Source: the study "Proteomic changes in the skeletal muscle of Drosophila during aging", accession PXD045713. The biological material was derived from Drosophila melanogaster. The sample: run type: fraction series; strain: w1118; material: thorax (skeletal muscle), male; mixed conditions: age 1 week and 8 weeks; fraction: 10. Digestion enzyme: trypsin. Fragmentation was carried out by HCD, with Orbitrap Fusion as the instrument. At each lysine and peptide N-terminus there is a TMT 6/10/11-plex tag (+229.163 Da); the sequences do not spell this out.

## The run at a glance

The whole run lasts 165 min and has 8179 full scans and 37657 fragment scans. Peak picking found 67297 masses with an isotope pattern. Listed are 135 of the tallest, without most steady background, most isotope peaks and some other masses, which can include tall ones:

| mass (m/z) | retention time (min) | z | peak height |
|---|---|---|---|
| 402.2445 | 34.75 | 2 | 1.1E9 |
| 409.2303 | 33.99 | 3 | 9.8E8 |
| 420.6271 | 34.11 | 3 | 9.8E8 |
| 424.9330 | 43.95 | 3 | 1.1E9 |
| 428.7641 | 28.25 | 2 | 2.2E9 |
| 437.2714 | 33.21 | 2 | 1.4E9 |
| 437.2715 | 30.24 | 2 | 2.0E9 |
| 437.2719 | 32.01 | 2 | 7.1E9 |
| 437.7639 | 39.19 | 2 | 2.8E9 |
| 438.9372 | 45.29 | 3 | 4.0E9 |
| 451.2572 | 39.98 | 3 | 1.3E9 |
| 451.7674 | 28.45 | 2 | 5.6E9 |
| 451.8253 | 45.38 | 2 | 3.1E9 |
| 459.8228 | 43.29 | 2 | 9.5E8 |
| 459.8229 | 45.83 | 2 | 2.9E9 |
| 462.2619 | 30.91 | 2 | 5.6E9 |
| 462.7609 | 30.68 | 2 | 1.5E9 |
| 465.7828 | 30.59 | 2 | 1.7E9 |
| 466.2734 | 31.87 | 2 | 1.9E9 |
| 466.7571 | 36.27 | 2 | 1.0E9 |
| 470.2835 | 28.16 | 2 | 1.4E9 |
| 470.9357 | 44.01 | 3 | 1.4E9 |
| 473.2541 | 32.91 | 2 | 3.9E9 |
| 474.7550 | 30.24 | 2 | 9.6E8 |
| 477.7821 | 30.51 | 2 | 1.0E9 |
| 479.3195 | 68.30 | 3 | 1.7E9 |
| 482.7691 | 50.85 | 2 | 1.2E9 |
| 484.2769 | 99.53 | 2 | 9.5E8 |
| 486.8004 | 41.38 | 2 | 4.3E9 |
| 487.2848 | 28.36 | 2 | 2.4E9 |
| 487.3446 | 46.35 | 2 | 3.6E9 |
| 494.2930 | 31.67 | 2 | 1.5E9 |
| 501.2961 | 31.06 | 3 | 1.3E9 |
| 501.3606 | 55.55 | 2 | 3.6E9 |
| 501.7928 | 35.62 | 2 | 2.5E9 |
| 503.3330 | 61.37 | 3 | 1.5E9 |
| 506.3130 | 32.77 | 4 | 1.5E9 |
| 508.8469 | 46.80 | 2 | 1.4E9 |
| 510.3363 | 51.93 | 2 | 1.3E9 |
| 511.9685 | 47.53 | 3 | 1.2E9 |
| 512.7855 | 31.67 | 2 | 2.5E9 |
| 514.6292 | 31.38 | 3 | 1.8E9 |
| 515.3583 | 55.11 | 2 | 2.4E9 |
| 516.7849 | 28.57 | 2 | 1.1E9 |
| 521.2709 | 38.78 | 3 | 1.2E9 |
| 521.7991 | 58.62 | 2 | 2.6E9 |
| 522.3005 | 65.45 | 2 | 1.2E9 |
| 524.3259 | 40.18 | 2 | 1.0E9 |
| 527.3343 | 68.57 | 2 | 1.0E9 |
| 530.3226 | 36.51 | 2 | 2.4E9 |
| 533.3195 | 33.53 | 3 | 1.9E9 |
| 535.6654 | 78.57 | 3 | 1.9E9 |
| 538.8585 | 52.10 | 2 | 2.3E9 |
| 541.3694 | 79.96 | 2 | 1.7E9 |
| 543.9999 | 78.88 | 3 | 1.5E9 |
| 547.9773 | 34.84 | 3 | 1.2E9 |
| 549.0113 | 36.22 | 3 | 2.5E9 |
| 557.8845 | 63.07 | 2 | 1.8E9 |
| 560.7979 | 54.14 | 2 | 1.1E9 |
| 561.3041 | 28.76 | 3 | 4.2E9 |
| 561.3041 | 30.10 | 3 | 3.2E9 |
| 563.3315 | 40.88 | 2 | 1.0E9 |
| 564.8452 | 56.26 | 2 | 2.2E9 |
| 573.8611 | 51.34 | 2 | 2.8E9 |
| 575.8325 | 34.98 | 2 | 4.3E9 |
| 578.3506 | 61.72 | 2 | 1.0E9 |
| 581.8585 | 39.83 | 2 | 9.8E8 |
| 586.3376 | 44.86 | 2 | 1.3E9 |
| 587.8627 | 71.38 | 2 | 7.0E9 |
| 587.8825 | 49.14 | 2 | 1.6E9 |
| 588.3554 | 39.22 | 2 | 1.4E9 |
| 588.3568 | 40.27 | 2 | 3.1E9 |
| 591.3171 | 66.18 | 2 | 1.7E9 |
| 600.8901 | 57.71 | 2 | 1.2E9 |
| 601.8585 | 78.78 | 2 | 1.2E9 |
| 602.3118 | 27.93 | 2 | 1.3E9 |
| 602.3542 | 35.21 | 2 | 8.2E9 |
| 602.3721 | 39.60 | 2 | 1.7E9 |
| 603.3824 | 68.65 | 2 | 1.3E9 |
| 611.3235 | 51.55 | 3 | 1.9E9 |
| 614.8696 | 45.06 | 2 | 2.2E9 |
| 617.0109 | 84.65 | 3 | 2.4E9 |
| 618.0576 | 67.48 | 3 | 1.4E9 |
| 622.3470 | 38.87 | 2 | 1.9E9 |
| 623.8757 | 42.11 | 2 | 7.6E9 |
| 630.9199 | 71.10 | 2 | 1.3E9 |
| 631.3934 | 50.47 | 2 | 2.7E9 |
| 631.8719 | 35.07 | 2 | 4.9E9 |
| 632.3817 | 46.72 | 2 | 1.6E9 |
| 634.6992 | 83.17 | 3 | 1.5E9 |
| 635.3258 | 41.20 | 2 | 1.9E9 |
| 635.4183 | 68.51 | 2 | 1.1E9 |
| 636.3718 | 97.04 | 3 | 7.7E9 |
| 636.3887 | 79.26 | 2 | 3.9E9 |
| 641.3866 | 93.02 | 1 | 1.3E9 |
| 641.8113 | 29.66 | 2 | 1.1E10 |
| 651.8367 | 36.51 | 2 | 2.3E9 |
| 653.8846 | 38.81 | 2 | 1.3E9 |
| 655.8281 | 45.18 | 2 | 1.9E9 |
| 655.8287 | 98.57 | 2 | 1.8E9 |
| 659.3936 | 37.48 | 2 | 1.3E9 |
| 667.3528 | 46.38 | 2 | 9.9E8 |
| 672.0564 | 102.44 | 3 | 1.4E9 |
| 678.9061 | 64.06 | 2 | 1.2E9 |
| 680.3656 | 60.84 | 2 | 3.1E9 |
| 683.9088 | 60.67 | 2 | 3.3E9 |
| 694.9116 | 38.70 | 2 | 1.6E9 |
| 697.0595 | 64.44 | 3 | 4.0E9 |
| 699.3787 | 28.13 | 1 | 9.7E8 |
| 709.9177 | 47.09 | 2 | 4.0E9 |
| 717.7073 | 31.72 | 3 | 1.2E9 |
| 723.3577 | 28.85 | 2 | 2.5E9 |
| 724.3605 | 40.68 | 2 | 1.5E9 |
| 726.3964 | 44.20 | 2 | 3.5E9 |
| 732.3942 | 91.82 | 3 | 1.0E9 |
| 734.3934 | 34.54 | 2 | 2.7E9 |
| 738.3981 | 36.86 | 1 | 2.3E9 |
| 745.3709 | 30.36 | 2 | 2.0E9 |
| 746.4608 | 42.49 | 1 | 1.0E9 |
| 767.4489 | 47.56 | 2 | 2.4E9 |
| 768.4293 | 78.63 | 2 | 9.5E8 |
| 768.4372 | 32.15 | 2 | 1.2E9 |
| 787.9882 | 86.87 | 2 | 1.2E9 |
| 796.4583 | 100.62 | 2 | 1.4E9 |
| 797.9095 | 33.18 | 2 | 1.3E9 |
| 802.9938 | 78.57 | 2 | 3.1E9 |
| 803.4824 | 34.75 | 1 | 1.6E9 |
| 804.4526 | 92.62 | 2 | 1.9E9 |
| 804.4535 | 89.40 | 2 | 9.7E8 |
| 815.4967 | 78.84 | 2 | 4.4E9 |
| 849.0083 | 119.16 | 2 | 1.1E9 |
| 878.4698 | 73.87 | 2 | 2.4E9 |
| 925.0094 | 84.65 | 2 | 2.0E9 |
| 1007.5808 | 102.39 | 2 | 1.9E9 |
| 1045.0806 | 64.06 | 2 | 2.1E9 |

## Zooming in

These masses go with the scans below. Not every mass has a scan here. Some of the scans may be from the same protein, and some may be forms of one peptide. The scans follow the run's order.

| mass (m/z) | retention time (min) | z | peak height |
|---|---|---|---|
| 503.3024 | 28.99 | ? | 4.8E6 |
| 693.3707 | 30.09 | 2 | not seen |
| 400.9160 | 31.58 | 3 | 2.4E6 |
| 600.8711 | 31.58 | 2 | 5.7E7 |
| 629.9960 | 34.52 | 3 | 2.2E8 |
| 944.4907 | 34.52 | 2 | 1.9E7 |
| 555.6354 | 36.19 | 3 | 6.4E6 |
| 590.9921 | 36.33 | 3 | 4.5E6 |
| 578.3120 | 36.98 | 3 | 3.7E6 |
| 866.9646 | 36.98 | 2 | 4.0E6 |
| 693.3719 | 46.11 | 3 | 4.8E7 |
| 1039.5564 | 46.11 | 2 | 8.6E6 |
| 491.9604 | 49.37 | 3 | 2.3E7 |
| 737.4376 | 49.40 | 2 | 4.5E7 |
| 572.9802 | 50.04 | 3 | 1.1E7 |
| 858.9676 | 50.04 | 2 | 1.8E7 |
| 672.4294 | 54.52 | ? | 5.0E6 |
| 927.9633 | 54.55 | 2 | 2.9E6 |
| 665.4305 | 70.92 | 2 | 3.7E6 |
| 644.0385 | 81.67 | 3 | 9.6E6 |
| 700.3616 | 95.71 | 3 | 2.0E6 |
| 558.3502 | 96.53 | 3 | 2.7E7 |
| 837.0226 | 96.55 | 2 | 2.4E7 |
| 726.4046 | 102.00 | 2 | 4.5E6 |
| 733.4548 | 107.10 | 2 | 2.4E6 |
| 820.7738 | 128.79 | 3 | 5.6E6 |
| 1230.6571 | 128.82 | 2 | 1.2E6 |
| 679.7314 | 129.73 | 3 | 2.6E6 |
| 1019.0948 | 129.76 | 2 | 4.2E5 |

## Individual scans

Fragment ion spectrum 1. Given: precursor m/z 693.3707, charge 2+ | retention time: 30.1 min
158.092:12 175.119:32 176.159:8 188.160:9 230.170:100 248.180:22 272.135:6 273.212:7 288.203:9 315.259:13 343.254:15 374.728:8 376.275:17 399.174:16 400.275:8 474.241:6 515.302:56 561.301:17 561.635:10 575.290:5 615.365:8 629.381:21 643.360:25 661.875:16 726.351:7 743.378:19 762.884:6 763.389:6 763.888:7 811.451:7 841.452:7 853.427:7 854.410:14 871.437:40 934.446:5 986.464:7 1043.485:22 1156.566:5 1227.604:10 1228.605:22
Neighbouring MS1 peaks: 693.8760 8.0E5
Assignment: IGDQPATGGAGGR
Reliability: very strong, 99%
Alternative assignments: none found
Annotation:
175.12 → y1
474.24 → y6
575.29 → y7
743.38 → y9
871.44 → y10
986.46 → y11
1043.49 → y12
343.25 → b1
400.28 → b2
515.30 → b3
643.36 → b4
811.45 → b6
158.09 → y1-NH3
272.14 → y3-NH3
726.35 → y9-NH3
853.43 → y10-H2O
854.41 → y10-NH3
315.26 → a1
615.37 → a4
230.17 → intact tag

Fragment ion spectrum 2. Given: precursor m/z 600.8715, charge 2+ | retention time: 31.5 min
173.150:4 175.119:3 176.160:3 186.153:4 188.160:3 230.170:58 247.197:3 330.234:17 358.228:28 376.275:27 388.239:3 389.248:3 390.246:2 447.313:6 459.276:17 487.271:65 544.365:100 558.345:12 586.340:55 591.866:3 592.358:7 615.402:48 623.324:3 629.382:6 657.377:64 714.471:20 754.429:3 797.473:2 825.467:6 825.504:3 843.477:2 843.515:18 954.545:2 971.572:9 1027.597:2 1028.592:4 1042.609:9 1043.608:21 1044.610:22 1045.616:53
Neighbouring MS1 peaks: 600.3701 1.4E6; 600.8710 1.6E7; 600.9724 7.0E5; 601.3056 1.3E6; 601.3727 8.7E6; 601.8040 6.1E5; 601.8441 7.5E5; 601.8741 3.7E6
Assignment: QEVAPAK
Reliability: very strong, 99%
Alternative assignments: none found
Annotation:
376.28 → y1
447.31 → y2
544.37 → y3
615.40 → y4
714.47 → y5
843.52 → y6
358.23 → b1
487.27 → b2
586.34 → b3
657.38 → b4
754.43 → b5
825.47 → b6
825.50 → y6-H2O
330.23 → a1
459.28 → a2
558.35 → a3
629.38 → a4
797.47 → a6
591.87 → precursor-H2O(2+)
592.36 → precursor-NH3(2+)
230.17 → intact tag

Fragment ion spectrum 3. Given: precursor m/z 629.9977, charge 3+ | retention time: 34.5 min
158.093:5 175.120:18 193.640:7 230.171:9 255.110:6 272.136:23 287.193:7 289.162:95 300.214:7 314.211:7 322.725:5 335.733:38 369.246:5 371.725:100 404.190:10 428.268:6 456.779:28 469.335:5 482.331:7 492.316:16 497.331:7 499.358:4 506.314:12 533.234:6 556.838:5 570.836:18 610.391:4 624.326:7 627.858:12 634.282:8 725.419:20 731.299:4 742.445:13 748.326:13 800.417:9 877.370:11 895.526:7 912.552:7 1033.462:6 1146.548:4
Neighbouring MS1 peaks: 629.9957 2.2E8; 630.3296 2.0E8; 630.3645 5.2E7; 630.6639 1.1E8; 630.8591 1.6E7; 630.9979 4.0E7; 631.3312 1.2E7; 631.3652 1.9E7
Assignment: RLQDIGVENTEDNR
Reliability: very strong, 99%
Alternative assignments: none found
Annotation:
175.12 → y1
289.16 → y2
404.19 → y3
533.23 → y4
634.28 → y5
748.33 → y6
877.37 → y7
1033.46 → y9
1146.55 → y10
193.64 → b1(2+)
499.36 → b2
314.21 → b3(2+)
742.45 → b4
371.73 → b4(2+)
428.27 → b5(2+)
912.55 → b6
456.78 → b6(2+)
506.31 → b7(2+)
570.84 → b8(2+)
627.86 → b9(2+)
800.42 → b12(2+)
158.09 → y1-NH3
272.14 → y2-NH3
731.30 → y6-NH3
482.33 → b2-NH3
610.39 → b3-NH3
725.42 → b4-NH3
895.53 → b6-NH3
624.33 → precursor-NH3(3+)
230.17 → intact tag

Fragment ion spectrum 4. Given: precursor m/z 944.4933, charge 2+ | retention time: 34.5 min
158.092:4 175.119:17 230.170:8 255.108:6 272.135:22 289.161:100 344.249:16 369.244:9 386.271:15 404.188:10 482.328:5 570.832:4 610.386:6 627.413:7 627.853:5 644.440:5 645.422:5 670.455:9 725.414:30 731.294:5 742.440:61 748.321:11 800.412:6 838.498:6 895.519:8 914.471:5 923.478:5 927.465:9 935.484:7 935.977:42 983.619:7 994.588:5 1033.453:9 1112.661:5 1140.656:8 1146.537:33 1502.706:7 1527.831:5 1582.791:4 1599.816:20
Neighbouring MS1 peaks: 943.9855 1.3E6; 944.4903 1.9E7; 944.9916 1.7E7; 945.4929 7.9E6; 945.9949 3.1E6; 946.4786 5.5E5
Same neutral mass as scan 3, at another charge and at about the same time. The peaks in common include that scan's b9(2+), b12(2+), y1, y2, y3, y6, y9 and y10.
Assignment: RLQDIGVENTEDNR
Reliability: very strong, 99%
Alternative assignments: none found
Annotation:
175.12 → y1
289.16 → y2
404.19 → y3
748.32 → y6
1033.45 → y9
1146.54 → y10
1502.71 → y13
386.27 → b1
627.41 → b3
742.44 → b4
1140.66 → b8
570.83 → b8(2+)
627.85 → b9(2+)
1599.82 → b12
800.41 → b12(2+)
158.09 → y1-NH3
272.14 → y2-NH3
731.29 → y6-NH3
482.33 → b2-NH3
610.39 → b3-NH3
725.41 → b4-NH3
838.50 → b5-NH3
895.52 → b6-NH3
994.59 → b7-NH3
1582.79 → b12-NH3
1112.66 → a8
935.48 → precursor-H2O(2+)
935.98 → precursor-NH3(2+)
230.17 → intact tag

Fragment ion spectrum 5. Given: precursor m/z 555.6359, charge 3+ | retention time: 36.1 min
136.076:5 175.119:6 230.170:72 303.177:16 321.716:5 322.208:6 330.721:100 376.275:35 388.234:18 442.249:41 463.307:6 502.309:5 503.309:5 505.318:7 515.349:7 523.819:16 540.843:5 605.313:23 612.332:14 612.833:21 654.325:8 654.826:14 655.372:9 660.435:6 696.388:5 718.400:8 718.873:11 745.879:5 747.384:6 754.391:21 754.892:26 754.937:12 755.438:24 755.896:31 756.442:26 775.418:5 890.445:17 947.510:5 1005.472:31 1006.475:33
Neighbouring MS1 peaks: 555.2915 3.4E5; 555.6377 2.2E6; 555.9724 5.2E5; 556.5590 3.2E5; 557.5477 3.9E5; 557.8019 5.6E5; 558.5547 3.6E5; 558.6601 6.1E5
Assignment: PDYLGDDQRK
Reliability: very strong, 99%
Alternative assignments: none found
Annotation:
376.28 → y1
660.44 → y3
330.72 → y3(2+)
388.23 → y4(2+)
947.51 → y6
612.33 → y8(2+)
442.25 → b2
605.31 → b3
718.40 → b4
775.42 → b5
890.45 → b6
1005.47 → b7
515.35 → y2-NH3
322.21 → y3-NH3(2+)
136.08 → imm Y
230.17 → intact tag
1006.48 → b7 13C

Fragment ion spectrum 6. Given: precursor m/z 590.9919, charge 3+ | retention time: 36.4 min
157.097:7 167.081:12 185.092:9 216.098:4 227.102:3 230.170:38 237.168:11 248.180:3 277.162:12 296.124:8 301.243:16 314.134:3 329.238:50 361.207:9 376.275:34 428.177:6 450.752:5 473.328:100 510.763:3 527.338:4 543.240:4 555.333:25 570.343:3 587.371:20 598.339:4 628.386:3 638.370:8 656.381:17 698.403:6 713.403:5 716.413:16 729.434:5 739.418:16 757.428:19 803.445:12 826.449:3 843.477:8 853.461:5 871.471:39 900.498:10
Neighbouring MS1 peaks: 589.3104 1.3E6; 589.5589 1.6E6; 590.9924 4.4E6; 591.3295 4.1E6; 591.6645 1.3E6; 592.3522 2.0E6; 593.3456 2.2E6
Assignment: VPETTNPSENPK
Reliability: very strong, 99%
Alternative assignments: none found
Annotation:
376.28 → y1
473.33 → y2
237.17 → y2(2+)
587.37 → y3
716.41 → y4
803.45 → y5
900.50 → y6
450.75 → y6(2+)
329.24 → b1
555.33 → b3
656.38 → b4
757.43 → b5
871.47 → b6
570.34 → y3-NH3
698.40 → y4-H2O
638.37 → b4-H2O
739.42 → b5-H2O
853.46 → b6-H2O
301.24 → a1
527.34 → a3
628.39 → a4
729.43 → a5
843.48 → a6
157.10 → internal-PS-CO
167.08 → internal-PS-H2O
185.09 → internal-PS
216.10 → internal-TN
227.10 → internal-PE
296.12 → internal-PSE-H2O
314.13 → internal-PSE
428.18 → internal-NPSE
543.24 → internal-PETTN
230.17 → intact tag

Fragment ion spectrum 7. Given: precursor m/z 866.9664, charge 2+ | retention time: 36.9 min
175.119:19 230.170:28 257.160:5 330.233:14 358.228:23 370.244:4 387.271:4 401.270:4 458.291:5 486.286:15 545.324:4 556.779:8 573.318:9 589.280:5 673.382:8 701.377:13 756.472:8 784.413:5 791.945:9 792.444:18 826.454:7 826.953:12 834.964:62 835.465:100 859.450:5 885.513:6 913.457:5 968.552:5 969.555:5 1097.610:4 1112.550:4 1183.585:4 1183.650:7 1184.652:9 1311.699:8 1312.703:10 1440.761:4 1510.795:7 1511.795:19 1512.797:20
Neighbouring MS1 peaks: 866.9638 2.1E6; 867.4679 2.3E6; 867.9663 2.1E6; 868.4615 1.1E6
Assignment: QQSQM(ox)EQAAVLVR
Reliability: very strong, 99%
Alternative assignments: none found
Annotation:
175.12 → y1
387.27 → y3
756.47 → y7
885.51 → y8
358.23 → b1
486.29 → b2
573.32 → b3
701.38 → b4
257.16 → y2-NH3
370.24 → y3-NH3
968.55 → y9-CH4SO
1311.70 → y12-CH4SO
784.41 → b5-CH4SO
913.46 → b6-CH4SO
1112.55 → b8-CH4SO
1183.59 → b9-CH4SO
330.23 → a1
458.29 → a2
545.32 → a3
673.38 → a4
834.96 → precursor-CH4SO(2+)
230.17 → intact tag
835.47 → precursor-CH4SO(2+) 13C
969.56 → y9-CH4SO 13C
1312.70 → y12-CH4SO 13C

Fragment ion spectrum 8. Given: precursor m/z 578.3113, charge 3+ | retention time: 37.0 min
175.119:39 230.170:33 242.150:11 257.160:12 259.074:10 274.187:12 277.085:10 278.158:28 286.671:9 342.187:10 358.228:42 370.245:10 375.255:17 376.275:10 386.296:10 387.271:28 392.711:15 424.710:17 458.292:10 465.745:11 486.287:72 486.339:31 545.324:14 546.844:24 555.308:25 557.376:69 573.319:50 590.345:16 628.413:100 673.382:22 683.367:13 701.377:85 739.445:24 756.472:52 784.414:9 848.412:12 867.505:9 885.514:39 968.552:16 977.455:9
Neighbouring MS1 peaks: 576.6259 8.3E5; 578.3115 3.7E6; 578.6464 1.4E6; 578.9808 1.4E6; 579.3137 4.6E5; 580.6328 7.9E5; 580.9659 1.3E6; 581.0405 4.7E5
The same neutral mass as scan 7, at another charge and at about the same time. The peaks in common include that scan's b1, b2, b3, b4, y1, y3, y7 and y8.
Assignment: QQSQM(ox)EQAAVLVR
Reliability: very strong, 99%
Alternative assignments: none found
Annotation:
175.12 → y1
274.19 → y2
387.27 → y3
486.34 → y4
557.38 → y5
628.41 → y6
756.47 → y7
885.51 → y8
358.23 → b1
486.29 → b2
573.32 → b3
701.38 → b4
848.41 → b5
977.46 → b6
257.16 → y2-NH3
370.25 → y3-NH3
739.45 → y7-NH3
867.51 → y8-H2O
968.55 → y9-CH4SO
555.31 → b3-H2O
683.37 → b4-H2O
784.41 → b5-CH4SO
458.29 → a2
545.32 → a3
673.38 → a4
242.15 → internal-AAV
259.07 → internal-M(ox)E-H2O
277.09 → internal-M(ox)E
230.17 → intact tag

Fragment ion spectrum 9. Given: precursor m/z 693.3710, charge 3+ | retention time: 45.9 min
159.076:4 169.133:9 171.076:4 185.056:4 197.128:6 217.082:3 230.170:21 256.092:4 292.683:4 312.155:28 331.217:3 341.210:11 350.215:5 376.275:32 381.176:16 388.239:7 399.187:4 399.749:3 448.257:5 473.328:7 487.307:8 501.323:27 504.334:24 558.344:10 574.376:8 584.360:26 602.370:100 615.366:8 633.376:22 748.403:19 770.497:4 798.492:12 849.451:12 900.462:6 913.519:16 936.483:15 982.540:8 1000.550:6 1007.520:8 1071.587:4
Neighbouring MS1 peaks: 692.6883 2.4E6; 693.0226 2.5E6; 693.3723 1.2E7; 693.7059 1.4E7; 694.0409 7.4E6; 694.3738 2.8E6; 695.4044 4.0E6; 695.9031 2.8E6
Assignment: TGLTPVDSAASTDEQK
Reliability: very strong, 99%
Alternative assignments: none found
Annotation:
376.28 → y1
504.33 → y2
633.38 → y3
748.40 → y4
849.45 → y5
936.48 → y6
1007.52 → y7
331.22 → b1
388.24 → b2
501.32 → b3
602.37 → b4
798.49 → b6
913.52 → b7
1000.55 → b8
1071.59 → b9
487.31 → y2-NH3
615.37 → y3-H2O
584.36 → b4-H2O
982.54 → b8-H2O
473.33 → a3
574.38 → a4
770.50 → a6
159.08 → internal-SA
169.13 → internal-PV-CO
197.13 → internal-PV
217.08 → internal-TD
312.16 → internal-PVD
399.19 → internal-PVDS
230.17 → intact tag

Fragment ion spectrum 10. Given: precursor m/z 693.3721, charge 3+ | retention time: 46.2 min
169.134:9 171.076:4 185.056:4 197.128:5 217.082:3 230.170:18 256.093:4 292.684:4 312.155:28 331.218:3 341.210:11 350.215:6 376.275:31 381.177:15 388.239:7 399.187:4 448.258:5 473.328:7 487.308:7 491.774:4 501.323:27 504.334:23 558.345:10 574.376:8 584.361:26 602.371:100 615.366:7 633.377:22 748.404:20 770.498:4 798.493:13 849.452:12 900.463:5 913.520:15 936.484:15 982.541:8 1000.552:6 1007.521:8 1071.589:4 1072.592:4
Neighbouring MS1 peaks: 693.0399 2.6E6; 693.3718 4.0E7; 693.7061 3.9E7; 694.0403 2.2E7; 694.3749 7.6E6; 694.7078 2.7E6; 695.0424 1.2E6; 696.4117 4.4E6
The same precursor as scan 9 and at about the same time. Shared peaks include scan 9's b9, y1, y2, y3, y4, y5, y6 and y7.
Assignment: TGLTPVDSAASTDEQK
Reliability: very strong, 99%
Alternative assignments: none found
Annotation:
376.28 → y1
504.33 → y2
633.38 → y3
748.40 → y4
849.45 → y5
936.48 → y6
1007.52 → y7
331.22 → b1
388.24 → b2
501.32 → b3
602.37 → b4
798.49 → b6
913.52 → b7
1000.55 → b8
1071.59 → b9
487.31 → y2-NH3
615.37 → y3-H2O
584.36 → b4-H2O
982.54 → b8-H2O
473.33 → a3
574.38 → a4
770.50 → a6
169.13 → internal-PV-CO
197.13 → internal-PV
217.08 → internal-TD
312.16 → internal-PVD
399.19 → internal-PVDS
230.17 → intact tag
1072.59 → b9 13C

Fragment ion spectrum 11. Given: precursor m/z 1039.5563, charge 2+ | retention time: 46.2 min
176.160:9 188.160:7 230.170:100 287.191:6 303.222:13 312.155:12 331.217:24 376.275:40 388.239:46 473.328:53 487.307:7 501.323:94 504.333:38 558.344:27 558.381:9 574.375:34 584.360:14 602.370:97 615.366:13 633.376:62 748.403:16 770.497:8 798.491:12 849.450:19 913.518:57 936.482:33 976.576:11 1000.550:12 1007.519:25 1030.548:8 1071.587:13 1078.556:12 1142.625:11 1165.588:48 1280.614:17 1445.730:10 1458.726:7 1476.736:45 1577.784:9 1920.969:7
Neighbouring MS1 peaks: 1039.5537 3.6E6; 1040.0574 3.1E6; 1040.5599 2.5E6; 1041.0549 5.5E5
Same neutral mass as scan 10, at another charge and at about the same time. Shared peaks include scan 10's b9, y1, y2, y3, y4, y5, y6 and y7.
Assignment: TGLTPVDSAASTDEQK
Reliability: very strong, 99%
Alternative assignments: none found
Annotation:
376.28 → y1
504.33 → y2
633.38 → y3
748.40 → y4
849.45 → y5
936.48 → y6
1007.52 → y7
1078.56 → y8
1165.59 → y9
1280.61 → y10
1476.74 → y12
1577.78 → y13
331.22 → b1
388.24 → b2
501.32 → b3
602.37 → b4
798.49 → b6
913.52 → b7
1000.55 → b8
1071.59 → b9
1142.63 → b10
1445.73 → b13
487.31 → y2-NH3
615.37 → y3-H2O
1458.73 → y12-H2O
584.36 → b4-H2O
303.22 → a1
473.33 → a3
574.38 → a4
770.50 → a6
1030.55 → precursor-H2O(2+)
312.16 → internal-PVD
230.17 → intact tag

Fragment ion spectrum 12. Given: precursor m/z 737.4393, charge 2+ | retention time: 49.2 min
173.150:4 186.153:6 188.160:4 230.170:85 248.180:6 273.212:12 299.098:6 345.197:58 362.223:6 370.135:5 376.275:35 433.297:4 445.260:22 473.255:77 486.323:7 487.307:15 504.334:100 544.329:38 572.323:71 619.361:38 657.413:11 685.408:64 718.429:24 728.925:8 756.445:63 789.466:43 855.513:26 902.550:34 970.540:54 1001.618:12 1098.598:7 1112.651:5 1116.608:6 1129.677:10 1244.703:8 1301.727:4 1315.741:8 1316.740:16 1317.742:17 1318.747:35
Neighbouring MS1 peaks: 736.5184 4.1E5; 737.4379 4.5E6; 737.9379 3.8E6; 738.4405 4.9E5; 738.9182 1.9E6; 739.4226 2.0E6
Assignment: DQVLAVDQK
Reliability: very strong, 99%
Alternative assignments: none found
Annotation:
376.28 → y1
504.33 → y2
619.36 → y3
718.43 → y4
789.47 → y5
902.55 → y6
1001.62 → y7
1129.68 → y8
345.20 → b1
473.26 → b2
572.32 → b3
685.41 → b4
756.45 → b5
855.51 → b6
970.54 → b7
1098.60 → b8
486.32 → y2-H2O
487.31 → y2-NH3
1112.65 → y8-NH3
445.26 → a2
544.33 → a3
657.41 → a4
728.93 → precursor-NH3(2+)
230.17 → intact tag

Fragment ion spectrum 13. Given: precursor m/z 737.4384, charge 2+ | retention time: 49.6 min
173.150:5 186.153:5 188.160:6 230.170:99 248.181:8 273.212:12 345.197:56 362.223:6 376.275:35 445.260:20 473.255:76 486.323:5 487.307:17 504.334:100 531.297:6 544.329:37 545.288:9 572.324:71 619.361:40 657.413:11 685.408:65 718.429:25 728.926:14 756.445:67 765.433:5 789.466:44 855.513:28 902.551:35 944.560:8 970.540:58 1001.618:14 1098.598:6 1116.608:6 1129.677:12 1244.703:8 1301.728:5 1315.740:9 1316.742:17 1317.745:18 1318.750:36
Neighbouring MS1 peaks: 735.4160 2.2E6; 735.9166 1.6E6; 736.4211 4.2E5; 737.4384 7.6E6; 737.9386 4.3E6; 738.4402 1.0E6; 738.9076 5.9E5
Same precursor as scan 12 and at about the same time. Shared peaks include scan 12's y1, y2, y3, y4, y5, y6, y7 and y8.
Assignment: DQVLAVDQK
Reliability: very strong, 99%
Alternative assignments: none found
Annotation:
376.28 → y1
504.33 → y2
619.36 → y3
718.43 → y4
789.47 → y5
902.55 → y6
1001.62 → y7
1129.68 → y8
345.20 → b1
473.26 → b2
572.32 → b3
685.41 → b4
756.45 → b5
855.51 → b6
970.54 → b7
1098.60 → b8
486.32 → y2-H2O
487.31 → y2-NH3
445.26 → a2
544.33 → a3
657.41 → a4
728.93 → precursor-NH3(2+)
230.17 → intact tag

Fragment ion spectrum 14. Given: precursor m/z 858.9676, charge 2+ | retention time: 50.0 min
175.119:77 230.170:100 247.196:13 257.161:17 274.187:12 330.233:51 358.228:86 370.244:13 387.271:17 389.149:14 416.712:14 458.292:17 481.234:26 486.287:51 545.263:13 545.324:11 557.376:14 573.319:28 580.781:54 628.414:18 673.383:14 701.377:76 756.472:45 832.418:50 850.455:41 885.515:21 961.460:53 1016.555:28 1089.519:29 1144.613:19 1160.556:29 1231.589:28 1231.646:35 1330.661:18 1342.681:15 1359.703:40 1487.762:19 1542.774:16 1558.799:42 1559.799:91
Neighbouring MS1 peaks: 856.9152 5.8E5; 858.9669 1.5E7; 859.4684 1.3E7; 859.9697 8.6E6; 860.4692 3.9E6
Against scan 8, this peptide measures about 15.99 Da lighter. Recurring here: that scan's b4, y1, y2, y3, y5, y6, y7 and y8. Moved by the same mass: scan 8's b5 to 832.42, b6 to 961.46.
Assignment: QQSQMEQAAVLVR
Reliability: very strong, 99%
Alternative assignments: none found
Annotation:
175.12 → y1
274.19 → y2
387.27 → y3
557.38 → y5
628.41 → y6
756.47 → y7
885.52 → y8
1016.56 → y9
1144.61 → y10
1231.65 → y11
1359.70 → y12
358.23 → b1
486.29 → b2
573.32 → b3
701.38 → b4
832.42 → b5
961.46 → b6
1089.52 → b7
1160.56 → b8
1231.59 → b9
1330.66 → b10
257.16 → y2-NH3
370.24 → y3-NH3
1342.68 → y12-NH3
330.23 → a1
458.29 → a2
545.32 → a3
673.38 → a4
850.46 → precursor-NH3(2+)
389.15 → internal-QME
230.17 → intact tag

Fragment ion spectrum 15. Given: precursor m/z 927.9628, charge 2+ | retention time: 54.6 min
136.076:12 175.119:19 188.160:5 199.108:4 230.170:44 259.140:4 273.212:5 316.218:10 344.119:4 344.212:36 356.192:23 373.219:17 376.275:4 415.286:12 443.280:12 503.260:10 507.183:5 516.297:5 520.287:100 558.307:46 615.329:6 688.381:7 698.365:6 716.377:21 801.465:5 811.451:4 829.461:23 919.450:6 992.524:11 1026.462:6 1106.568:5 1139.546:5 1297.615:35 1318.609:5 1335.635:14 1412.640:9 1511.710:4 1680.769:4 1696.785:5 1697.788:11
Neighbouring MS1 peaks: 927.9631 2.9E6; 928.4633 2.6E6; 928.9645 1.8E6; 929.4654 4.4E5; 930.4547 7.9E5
Assignment: NVDGTLYNNDFPTR
Reliability: very strong, 99%
Alternative assignments: none found
Annotation:
175.12 → y1
373.22 → y3
520.29 → y4
1026.46 → y8
1139.55 → y9
1297.62 → y11
1412.64 → y12
1511.71 → y13
344.21 → b1
443.28 → b2
558.31 → b3
615.33 → b4
716.38 → b5
829.46 → b6
992.52 → b7
1106.57 → b8
1335.64 → b10
259.14 → y2-NH3
356.19 → y3-NH3
503.26 → y4-NH3
698.37 → b5-H2O
811.45 → b6-H2O
1318.61 → b10-NH3
316.22 → a1
415.29 → a2
688.38 → a5
801.47 → a6
919.45 → precursor-NH3(2+)
199.11 → internal-PT
344.12 → internal-NND
507.18 → internal-YNND
136.08 → imm Y
230.17 → intact tag

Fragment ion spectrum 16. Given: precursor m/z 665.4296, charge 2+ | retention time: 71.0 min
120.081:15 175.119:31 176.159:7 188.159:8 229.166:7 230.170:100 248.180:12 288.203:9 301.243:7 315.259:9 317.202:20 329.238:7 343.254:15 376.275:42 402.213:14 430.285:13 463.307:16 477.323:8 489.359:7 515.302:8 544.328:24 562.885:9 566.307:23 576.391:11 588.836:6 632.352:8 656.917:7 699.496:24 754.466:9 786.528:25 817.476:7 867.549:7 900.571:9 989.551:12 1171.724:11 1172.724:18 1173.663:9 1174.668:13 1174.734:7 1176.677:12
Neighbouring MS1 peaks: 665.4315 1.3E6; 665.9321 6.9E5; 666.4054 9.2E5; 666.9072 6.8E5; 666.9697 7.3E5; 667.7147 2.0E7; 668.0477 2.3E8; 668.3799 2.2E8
Assignment: SINPLLSK
Reliability: very strong, 99%
Alternative assignments: none found
Annotation:
376.28 → y1
463.31 → y2
576.39 → y3
786.53 → y5
900.57 → y6
317.20 → b1
430.29 → b2
544.33 → b3
754.47 → b5
867.55 → b6
656.92 → precursor-NH3(2+)
230.17 → intact tag

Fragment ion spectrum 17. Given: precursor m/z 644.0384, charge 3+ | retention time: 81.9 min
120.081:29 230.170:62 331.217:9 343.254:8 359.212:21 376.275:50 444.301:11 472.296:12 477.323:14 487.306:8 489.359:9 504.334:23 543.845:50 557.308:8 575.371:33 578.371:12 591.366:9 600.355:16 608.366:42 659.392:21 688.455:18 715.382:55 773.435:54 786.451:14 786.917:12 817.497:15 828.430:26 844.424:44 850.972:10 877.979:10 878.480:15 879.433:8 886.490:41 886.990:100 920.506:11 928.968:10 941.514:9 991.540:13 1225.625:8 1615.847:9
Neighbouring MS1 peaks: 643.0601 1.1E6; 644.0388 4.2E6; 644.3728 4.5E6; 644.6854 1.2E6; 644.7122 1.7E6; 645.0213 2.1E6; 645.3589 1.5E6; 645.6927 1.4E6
Assignment: ELQDELREIAQK
Reliability: very strong, 99%
Alternative assignments: none found
Annotation:
376.28 → y1
504.33 → y2
575.37 → y3
688.46 → y4
817.50 → y5
487.31 → y6(2+)
543.85 → y7(2+)
608.37 → y8(2+)
786.45 → y11(2+)
359.21 → b1
472.30 → b2
600.36 → b3
715.38 → b4
844.42 → b5
557.31 → b7(2+)
1225.63 → b8-NH3
331.22 → a1
444.30 → a2
230.17 → intact tag

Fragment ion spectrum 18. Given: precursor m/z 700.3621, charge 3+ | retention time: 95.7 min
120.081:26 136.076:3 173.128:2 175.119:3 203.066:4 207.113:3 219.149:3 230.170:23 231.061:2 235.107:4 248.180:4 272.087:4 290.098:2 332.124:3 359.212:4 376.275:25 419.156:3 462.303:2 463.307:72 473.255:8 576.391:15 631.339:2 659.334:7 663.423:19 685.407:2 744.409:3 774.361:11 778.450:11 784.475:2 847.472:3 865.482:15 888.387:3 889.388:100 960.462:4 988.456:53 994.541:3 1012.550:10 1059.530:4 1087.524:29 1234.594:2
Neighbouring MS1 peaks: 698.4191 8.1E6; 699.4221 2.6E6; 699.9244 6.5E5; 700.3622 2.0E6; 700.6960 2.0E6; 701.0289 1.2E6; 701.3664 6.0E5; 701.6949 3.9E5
Assignment: ENWDDVVFSDSISK
Reliability: very strong, 99%
Alternative assignments: none found
Annotation:
376.28 → y1
463.31 → y2
576.39 → y3
663.42 → y4
778.45 → y5
865.48 → y6
1012.55 → y7
359.21 → b1
473.26 → b2
659.33 → b3
774.36 → b4
889.39 → b5
988.46 → b6
1087.52 → b7
1234.59 → b8
847.47 → y6-H2O
994.54 → y7-H2O
631.34 → a3
960.46 → a6
1059.53 → a7
203.07 → internal-SD
207.11 → internal-FS-CO
231.06 → internal-DD
235.11 → internal-FS
272.09 → internal-SDS-H2O
290.10 → internal-SDS
120.08 → imm F
230.17 → intact tag

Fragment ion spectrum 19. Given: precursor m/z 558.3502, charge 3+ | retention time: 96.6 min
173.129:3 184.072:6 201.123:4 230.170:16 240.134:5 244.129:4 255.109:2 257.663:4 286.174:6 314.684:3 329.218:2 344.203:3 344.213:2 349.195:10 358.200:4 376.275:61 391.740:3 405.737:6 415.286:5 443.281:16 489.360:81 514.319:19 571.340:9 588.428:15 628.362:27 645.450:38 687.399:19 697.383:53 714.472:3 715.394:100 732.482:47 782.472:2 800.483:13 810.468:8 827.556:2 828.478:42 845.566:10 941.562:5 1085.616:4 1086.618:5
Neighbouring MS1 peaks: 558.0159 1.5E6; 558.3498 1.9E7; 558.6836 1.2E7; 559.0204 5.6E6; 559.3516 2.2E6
Assignment: GGVAGGSILSGVLK
Reliability: very strong, 99%
Alternative assignments: none found
Annotation:
376.28 → y1
489.36 → y2
588.43 → y3
645.45 → y4
732.48 → y5
845.57 → y6
344.21 → b2
443.28 → b3
514.32 → b4
571.34 → b5
628.36 → b6
715.39 → b7
828.48 → b8
941.56 → b9
1085.62 → b11
714.47 → y5-H2O
827.56 → y6-H2O
697.38 → b7-H2O
810.47 → b8-H2O
415.29 → a3
687.40 → a7
800.48 → a8
173.13 → internal-SI-CO
201.12 → internal-SI
244.13 → internal-SGV
230.17 → intact tag
1086.62 → b11 13C

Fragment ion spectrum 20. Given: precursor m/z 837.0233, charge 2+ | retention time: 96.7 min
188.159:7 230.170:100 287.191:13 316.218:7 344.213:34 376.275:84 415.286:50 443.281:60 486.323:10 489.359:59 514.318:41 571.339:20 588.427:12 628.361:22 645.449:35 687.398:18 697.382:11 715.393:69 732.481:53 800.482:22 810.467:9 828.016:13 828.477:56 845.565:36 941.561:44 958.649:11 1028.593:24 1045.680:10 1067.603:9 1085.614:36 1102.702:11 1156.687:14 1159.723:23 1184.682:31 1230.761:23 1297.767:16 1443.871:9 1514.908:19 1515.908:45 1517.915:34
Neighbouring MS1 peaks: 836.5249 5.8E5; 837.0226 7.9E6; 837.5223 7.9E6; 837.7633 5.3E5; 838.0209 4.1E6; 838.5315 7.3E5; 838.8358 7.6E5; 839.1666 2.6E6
The same neutral mass as scan 19, in a different charge state and at about the same time. Recurring here: that scan's b9, b11, y1, y2, y3, y4, y5 and y6.
Assignment: GGVAGGSILSGVLK
Reliability: very strong, 99%
Alternative assignments: none found
Annotation:
376.28 → y1
489.36 → y2
588.43 → y3
645.45 → y4
732.48 → y5
845.57 → y6
958.65 → y7
1045.68 → y8
1102.70 → y9
1159.72 → y10
1230.76 → y11
287.19 → b1
344.21 → b2
443.28 → b3
514.32 → b4
571.34 → b5
628.36 → b6
715.39 → b7
828.48 → b8
941.56 → b9
1028.59 → b10
1085.61 → b11
1184.68 → b12
1297.77 → b13
697.38 → b7-H2O
810.47 → b8-H2O
1067.60 → b11-H2O
316.22 → a2
415.29 → a3
486.32 → a4
687.40 → a7
800.48 → a8
1156.69 → a12
828.02 → precursor-H2O(2+)
230.17 → intact tag

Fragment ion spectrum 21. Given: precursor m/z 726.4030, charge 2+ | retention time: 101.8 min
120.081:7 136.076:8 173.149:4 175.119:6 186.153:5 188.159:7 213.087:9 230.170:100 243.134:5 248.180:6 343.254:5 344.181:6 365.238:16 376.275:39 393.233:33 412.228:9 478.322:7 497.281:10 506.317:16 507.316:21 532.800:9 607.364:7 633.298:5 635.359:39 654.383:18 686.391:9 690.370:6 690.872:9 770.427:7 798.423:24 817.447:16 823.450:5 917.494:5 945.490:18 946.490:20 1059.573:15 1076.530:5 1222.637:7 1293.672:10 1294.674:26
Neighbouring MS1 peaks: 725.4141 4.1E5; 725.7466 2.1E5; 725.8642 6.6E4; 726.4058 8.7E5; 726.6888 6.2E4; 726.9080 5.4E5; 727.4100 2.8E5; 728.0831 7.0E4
Assignment: YLEYFMK
Reliability: very strong, 99%
Alternative assignments: none found
Annotation:
376.28 → y1
507.32 → y2
654.38 → y3
817.45 → y4
946.49 → y5
1059.57 → y6
393.23 → b1
506.32 → b2
635.36 → b3
798.42 → b4
945.49 → b5
1076.53 → b6
365.24 → a1
478.32 → a2
607.36 → a3
770.43 → a4
917.49 → a5
243.13 → internal-LE
120.08 → imm F
136.08 → imm Y
230.17 → intact tag

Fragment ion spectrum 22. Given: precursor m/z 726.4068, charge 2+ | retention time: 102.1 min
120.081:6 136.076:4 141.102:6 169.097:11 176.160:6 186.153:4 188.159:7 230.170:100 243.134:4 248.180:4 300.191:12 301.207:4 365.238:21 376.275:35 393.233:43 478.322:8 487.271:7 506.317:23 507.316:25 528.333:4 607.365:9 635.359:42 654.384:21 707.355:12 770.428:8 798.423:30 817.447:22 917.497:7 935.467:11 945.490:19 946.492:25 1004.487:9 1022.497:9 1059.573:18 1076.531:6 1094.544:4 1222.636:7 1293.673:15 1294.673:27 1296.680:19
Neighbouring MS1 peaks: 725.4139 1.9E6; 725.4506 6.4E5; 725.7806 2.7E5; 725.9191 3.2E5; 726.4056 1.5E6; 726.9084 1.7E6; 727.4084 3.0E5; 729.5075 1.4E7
Same precursor as scan 21 and at about the same time. The peaks in common include that scan's b5, b6, y1, y2, y3, y4, y5 and y6.
Assignment: YLEYFMK
Reliability: very strong, 99%
Alternative assignments: none found
Annotation:
376.28 → y1
507.32 → y2
654.38 → y3
817.45 → y4
946.49 → y5
1059.57 → y6
393.23 → b1
506.32 → b2
635.36 → b3
798.42 → b4
945.49 → b5
1076.53 → b6
365.24 → a1
478.32 → a2
607.37 → a3
770.43 → a4
917.50 → a5
243.13 → internal-LE
120.08 → imm F
136.08 → imm Y
230.17 → intact tag

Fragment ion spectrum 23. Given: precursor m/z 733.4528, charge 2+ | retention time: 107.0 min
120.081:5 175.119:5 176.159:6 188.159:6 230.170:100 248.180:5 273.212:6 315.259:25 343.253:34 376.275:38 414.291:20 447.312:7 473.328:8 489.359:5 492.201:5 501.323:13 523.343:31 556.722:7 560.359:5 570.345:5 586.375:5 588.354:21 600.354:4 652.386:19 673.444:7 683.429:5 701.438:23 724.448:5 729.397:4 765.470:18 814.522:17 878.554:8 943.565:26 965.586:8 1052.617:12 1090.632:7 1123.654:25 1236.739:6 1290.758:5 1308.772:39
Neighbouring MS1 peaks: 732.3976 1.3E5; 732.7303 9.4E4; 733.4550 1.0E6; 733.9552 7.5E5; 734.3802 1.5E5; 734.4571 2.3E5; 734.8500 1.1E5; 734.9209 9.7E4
Assignment: IASSLLEFK
Reliability: very strong, 99%
Alternative assignments: none found
Annotation:
376.28 → y1
523.34 → y2
652.39 → y3
765.47 → y4
878.55 → y5
965.59 → y6
1052.62 → y7
1123.65 → y8
343.25 → b1
414.29 → b2
501.32 → b3
588.35 → b4
701.44 → b5
814.52 → b6
943.57 → b7
1090.63 → b8
570.35 → b4-H2O
683.43 → b5-H2O
315.26 → a1
473.33 → a3
560.36 → a4
673.44 → a5
724.45 → precursor-H2O(2+)
120.08 → imm F
230.17 → intact tag

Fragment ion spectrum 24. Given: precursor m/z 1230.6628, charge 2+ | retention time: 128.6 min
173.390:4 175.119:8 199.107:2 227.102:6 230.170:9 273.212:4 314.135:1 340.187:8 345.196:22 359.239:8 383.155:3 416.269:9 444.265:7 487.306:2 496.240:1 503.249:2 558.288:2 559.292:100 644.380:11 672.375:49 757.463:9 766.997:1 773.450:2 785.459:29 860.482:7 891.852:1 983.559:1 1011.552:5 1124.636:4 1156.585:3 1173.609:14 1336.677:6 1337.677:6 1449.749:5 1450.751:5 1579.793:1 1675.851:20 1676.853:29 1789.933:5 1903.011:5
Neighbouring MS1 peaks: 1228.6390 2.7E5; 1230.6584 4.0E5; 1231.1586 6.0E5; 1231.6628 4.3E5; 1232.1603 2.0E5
Assignment: DVDLLPELYPSESIATEALR
Reliability: very strong, 99%
Alternative assignments: none found
Annotation:
175.12 → y1
359.24 → y3
773.45 → y7
860.48 → y8
1173.61 → y11
1336.68 → y12
1449.75 → y13
1675.85 → y15
345.20 → b1
444.27 → b2
559.29 → b3
672.38 → b4
785.46 → b5
1011.55 → b7
1124.64 → b8
1156.59 → y11-NH3
416.27 → a2
644.38 → a4
757.46 → a5
983.56 → a7
199.11 → internal-PE-CO
227.10 → internal-PE
314.14 → internal-PSE
340.19 → internal-LPE
503.25 → internal-PELY
230.17 → intact tag
1337.68 → y12 13C
1450.75 → y13 13C
1676.85 → y15 13C

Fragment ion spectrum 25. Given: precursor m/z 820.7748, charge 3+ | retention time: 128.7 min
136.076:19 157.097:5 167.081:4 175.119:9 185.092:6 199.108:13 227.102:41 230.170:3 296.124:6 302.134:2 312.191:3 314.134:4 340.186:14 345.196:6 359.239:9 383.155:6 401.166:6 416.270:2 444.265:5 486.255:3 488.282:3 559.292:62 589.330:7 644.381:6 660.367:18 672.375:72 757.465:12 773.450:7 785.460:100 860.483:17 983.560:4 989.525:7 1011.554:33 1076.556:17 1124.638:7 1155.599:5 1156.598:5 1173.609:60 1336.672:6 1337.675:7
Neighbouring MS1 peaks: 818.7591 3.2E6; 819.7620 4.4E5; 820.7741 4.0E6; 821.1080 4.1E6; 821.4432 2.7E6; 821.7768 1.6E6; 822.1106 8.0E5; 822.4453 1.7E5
The same neutral mass as scan 24, in a different charge state and at about the same time. The peaks in common include scan 24's b7, b8, y1, y3, y7, y8, y11 and y12.
Assignment: DVDLLPELYPSESIATEALR
Reliability: very strong, 99%
Alternative assignments: none found
Annotation:
175.12 → y1
359.24 → y3
488.28 → y4
589.33 → y5
660.37 → y6
773.45 → y7
860.48 → y8
989.53 → y9
1076.56 → y10
1173.61 → y11
1336.67 → y12
345.20 → b1
444.27 → b2
559.29 → b3
672.38 → b4
785.46 → b5
1011.55 → b7
1124.64 → b8
1155.60 → y11-H2O
416.27 → a2
644.38 → a4
757.47 → a5
983.56 → a7
157.10 → internal-PS-CO
167.08 → internal-PS-H2O
185.09 → internal-PS
199.11 → internal-PE-CO
227.10 → internal-PE
296.12 → internal-PSE-H2O
302.13 → internal-ATE
314.13 → internal-PSE
340.19 → internal-LPE
401.17 → internal-PSES
136.08 → imm Y
230.17 → intact tag
1156.60 → y11-H2O 13C
1337.68 → y12 13C

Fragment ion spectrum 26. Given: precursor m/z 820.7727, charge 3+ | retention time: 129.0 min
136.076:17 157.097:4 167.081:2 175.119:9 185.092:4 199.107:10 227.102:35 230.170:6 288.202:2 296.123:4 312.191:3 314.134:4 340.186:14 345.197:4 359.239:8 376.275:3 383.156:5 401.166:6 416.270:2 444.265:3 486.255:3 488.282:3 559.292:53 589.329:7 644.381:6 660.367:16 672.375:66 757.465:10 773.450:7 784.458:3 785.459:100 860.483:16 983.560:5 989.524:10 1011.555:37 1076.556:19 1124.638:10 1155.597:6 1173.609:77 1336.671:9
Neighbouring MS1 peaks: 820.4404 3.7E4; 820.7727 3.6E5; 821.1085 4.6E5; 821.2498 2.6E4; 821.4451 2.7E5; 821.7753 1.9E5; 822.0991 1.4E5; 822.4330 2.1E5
The same precursor as scan 25 and at about the same time. Shared peaks include scan 25's y5, y6, y7, y8, y9, y10, y11 and y12.
Assignment: DVDLLPELYPSESIATEALR
Reliability: very strong, 99%
Alternative assignments: none found
Annotation:
175.12 → y1
288.20 → y2
359.24 → y3
488.28 → y4
589.33 → y5
660.37 → y6
773.45 → y7
860.48 → y8
989.52 → y9
1076.56 → y10
1173.61 → y11
1336.67 → y12
345.20 → b1
444.27 → b2
559.29 → b3
672.38 → b4
785.46 → b5
1011.56 → b7
1124.64 → b8
1155.60 → y11-H2O
416.27 → a2
644.38 → a4
757.47 → a5
983.56 → a7
157.10 → internal-PS-CO
167.08 → internal-PS-H2O
185.09 → internal-PS
199.11 → internal-PE-CO
227.10 → internal-PE
296.12 → internal-PSE-H2O
314.13 → internal-PSE
340.19 → internal-LPE
401.17 → internal-PSES
136.08 → imm Y
230.17 → intact tag

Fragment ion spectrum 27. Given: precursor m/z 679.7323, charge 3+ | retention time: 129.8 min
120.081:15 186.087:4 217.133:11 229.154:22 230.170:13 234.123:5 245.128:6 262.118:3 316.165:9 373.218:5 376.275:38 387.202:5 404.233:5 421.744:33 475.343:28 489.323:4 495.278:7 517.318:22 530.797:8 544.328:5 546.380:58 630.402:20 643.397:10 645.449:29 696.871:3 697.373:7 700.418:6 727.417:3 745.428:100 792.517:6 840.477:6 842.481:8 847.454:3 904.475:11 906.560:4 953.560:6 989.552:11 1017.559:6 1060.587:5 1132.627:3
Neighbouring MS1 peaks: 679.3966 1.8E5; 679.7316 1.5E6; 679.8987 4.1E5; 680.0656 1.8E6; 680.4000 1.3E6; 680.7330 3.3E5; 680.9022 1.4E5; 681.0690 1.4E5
Assignment: SSLIDPFAANFVAVK
Reliability: very strong, 99%
Alternative assignments: none found
Annotation:
376.28 → y1
475.34 → y2
546.38 → y3
645.45 → y4
792.52 → y5
906.56 → y6
404.23 → b2
517.32 → b3
630.40 → b4
745.43 → b5
842.48 → b6
989.55 → b7
1060.59 → b8
727.42 → b5-H2O
489.32 → a3
186.09 → internal-AN
217.13 → internal-PF-CO
234.12 → internal-NF-CO
245.13 → internal-PF
262.12 → internal-NF
316.17 → internal-PFA
387.20 → internal-PFAA
120.08 → imm F
230.17 → intact tag

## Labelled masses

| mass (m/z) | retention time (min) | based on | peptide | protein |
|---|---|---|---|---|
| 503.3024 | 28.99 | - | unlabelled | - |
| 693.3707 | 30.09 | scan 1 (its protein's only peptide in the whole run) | IGDQPATGGAGGR | Sap130 (rests on one peptide) |
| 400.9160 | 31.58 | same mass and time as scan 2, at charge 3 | QEVAPAK | uncNacbeta |
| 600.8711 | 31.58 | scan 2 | QEVAPAK | uncNacbeta |
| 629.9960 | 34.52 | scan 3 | RLQDIGVENTEDNR | Ald1 |
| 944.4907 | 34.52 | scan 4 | RLQDIGVENTEDNR | Ald1 |
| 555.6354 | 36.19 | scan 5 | PDYLGDDQRK | Rpt1 |
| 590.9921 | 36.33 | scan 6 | VPETTNPSENPK | uncNacbeta |
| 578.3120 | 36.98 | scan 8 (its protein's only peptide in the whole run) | QQSQM(ox)EQAAVLVR | Osbp (rests on one peptide) |
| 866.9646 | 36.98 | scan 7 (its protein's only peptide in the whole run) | QQSQM(ox)EQAAVLVR | Osbp (rests on one peptide) |
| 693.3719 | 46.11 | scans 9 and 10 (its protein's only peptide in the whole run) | TGLTPVDSAASTDEQK | Rpn5 (rests on one peptide) |
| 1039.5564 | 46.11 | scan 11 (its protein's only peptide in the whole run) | TGLTPVDSAASTDEQK | Rpn5 (rests on one peptide) |
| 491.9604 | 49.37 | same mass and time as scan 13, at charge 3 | DQVLAVDQK | uncNacbeta |
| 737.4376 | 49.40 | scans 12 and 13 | DQVLAVDQK | uncNacbeta |
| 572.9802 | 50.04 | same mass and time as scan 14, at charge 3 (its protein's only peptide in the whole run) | QQSQMEQAAVLVR | Osbp (rests on one peptide) |
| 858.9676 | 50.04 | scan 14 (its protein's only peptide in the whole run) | QQSQMEQAAVLVR | Osbp (rests on one peptide) |
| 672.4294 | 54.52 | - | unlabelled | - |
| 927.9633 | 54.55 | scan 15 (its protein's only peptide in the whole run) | NVDGTLYNNDFPTR | Srp19 (rests on one peptide) |
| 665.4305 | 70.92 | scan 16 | SINPLLSK | ATP-dependent RNA helicase (Q9VX34) |
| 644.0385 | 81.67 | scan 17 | ELQDELREIAQK | Ald1 |
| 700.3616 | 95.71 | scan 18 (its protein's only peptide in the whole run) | ENWDDVVFSDSISK | pyd (rests on one peptide) |
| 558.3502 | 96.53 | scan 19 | GGVAGGSILSGVLK | eIF2gamma |
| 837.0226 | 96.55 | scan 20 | GGVAGGSILSGVLK | eIF2gamma |
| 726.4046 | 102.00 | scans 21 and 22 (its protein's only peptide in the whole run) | YLEYFMK | Cyp4p1 (rests on one peptide) |
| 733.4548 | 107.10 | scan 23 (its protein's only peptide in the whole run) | IASSLLEFK | Acp29AB (rests on one peptide) |
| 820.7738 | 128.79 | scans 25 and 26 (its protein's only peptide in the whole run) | DVDLLPELYPSESIATEALR | Papss-RD (rests on one peptide) |
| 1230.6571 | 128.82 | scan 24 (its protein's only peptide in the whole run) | DVDLLPELYPSESIATEALR | Papss-RD (rests on one peptide) |
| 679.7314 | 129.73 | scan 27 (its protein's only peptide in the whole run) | SSLIDPFAANFVAVK | Mipp1 (rests on one peptide) |
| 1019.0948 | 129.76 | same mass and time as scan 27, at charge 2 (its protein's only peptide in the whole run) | SSLIDPFAANFVAVK | Mipp1 (rests on one peptide) |

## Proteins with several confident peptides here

- Scans 2, 6, 12 and 13: 3 peptides of Transcription factor BTF3 (uncNacbeta, Q9VPR2). These scans cover residues 191-202, 267-275 and 502-508 of its 795 residues.
- Scans 3, 4 and 17: 2 peptides of Fructose-bisphosphate aldolase (Ald1, P07764). These scans cover residues 11-22 and 43-56 of its 361 residues.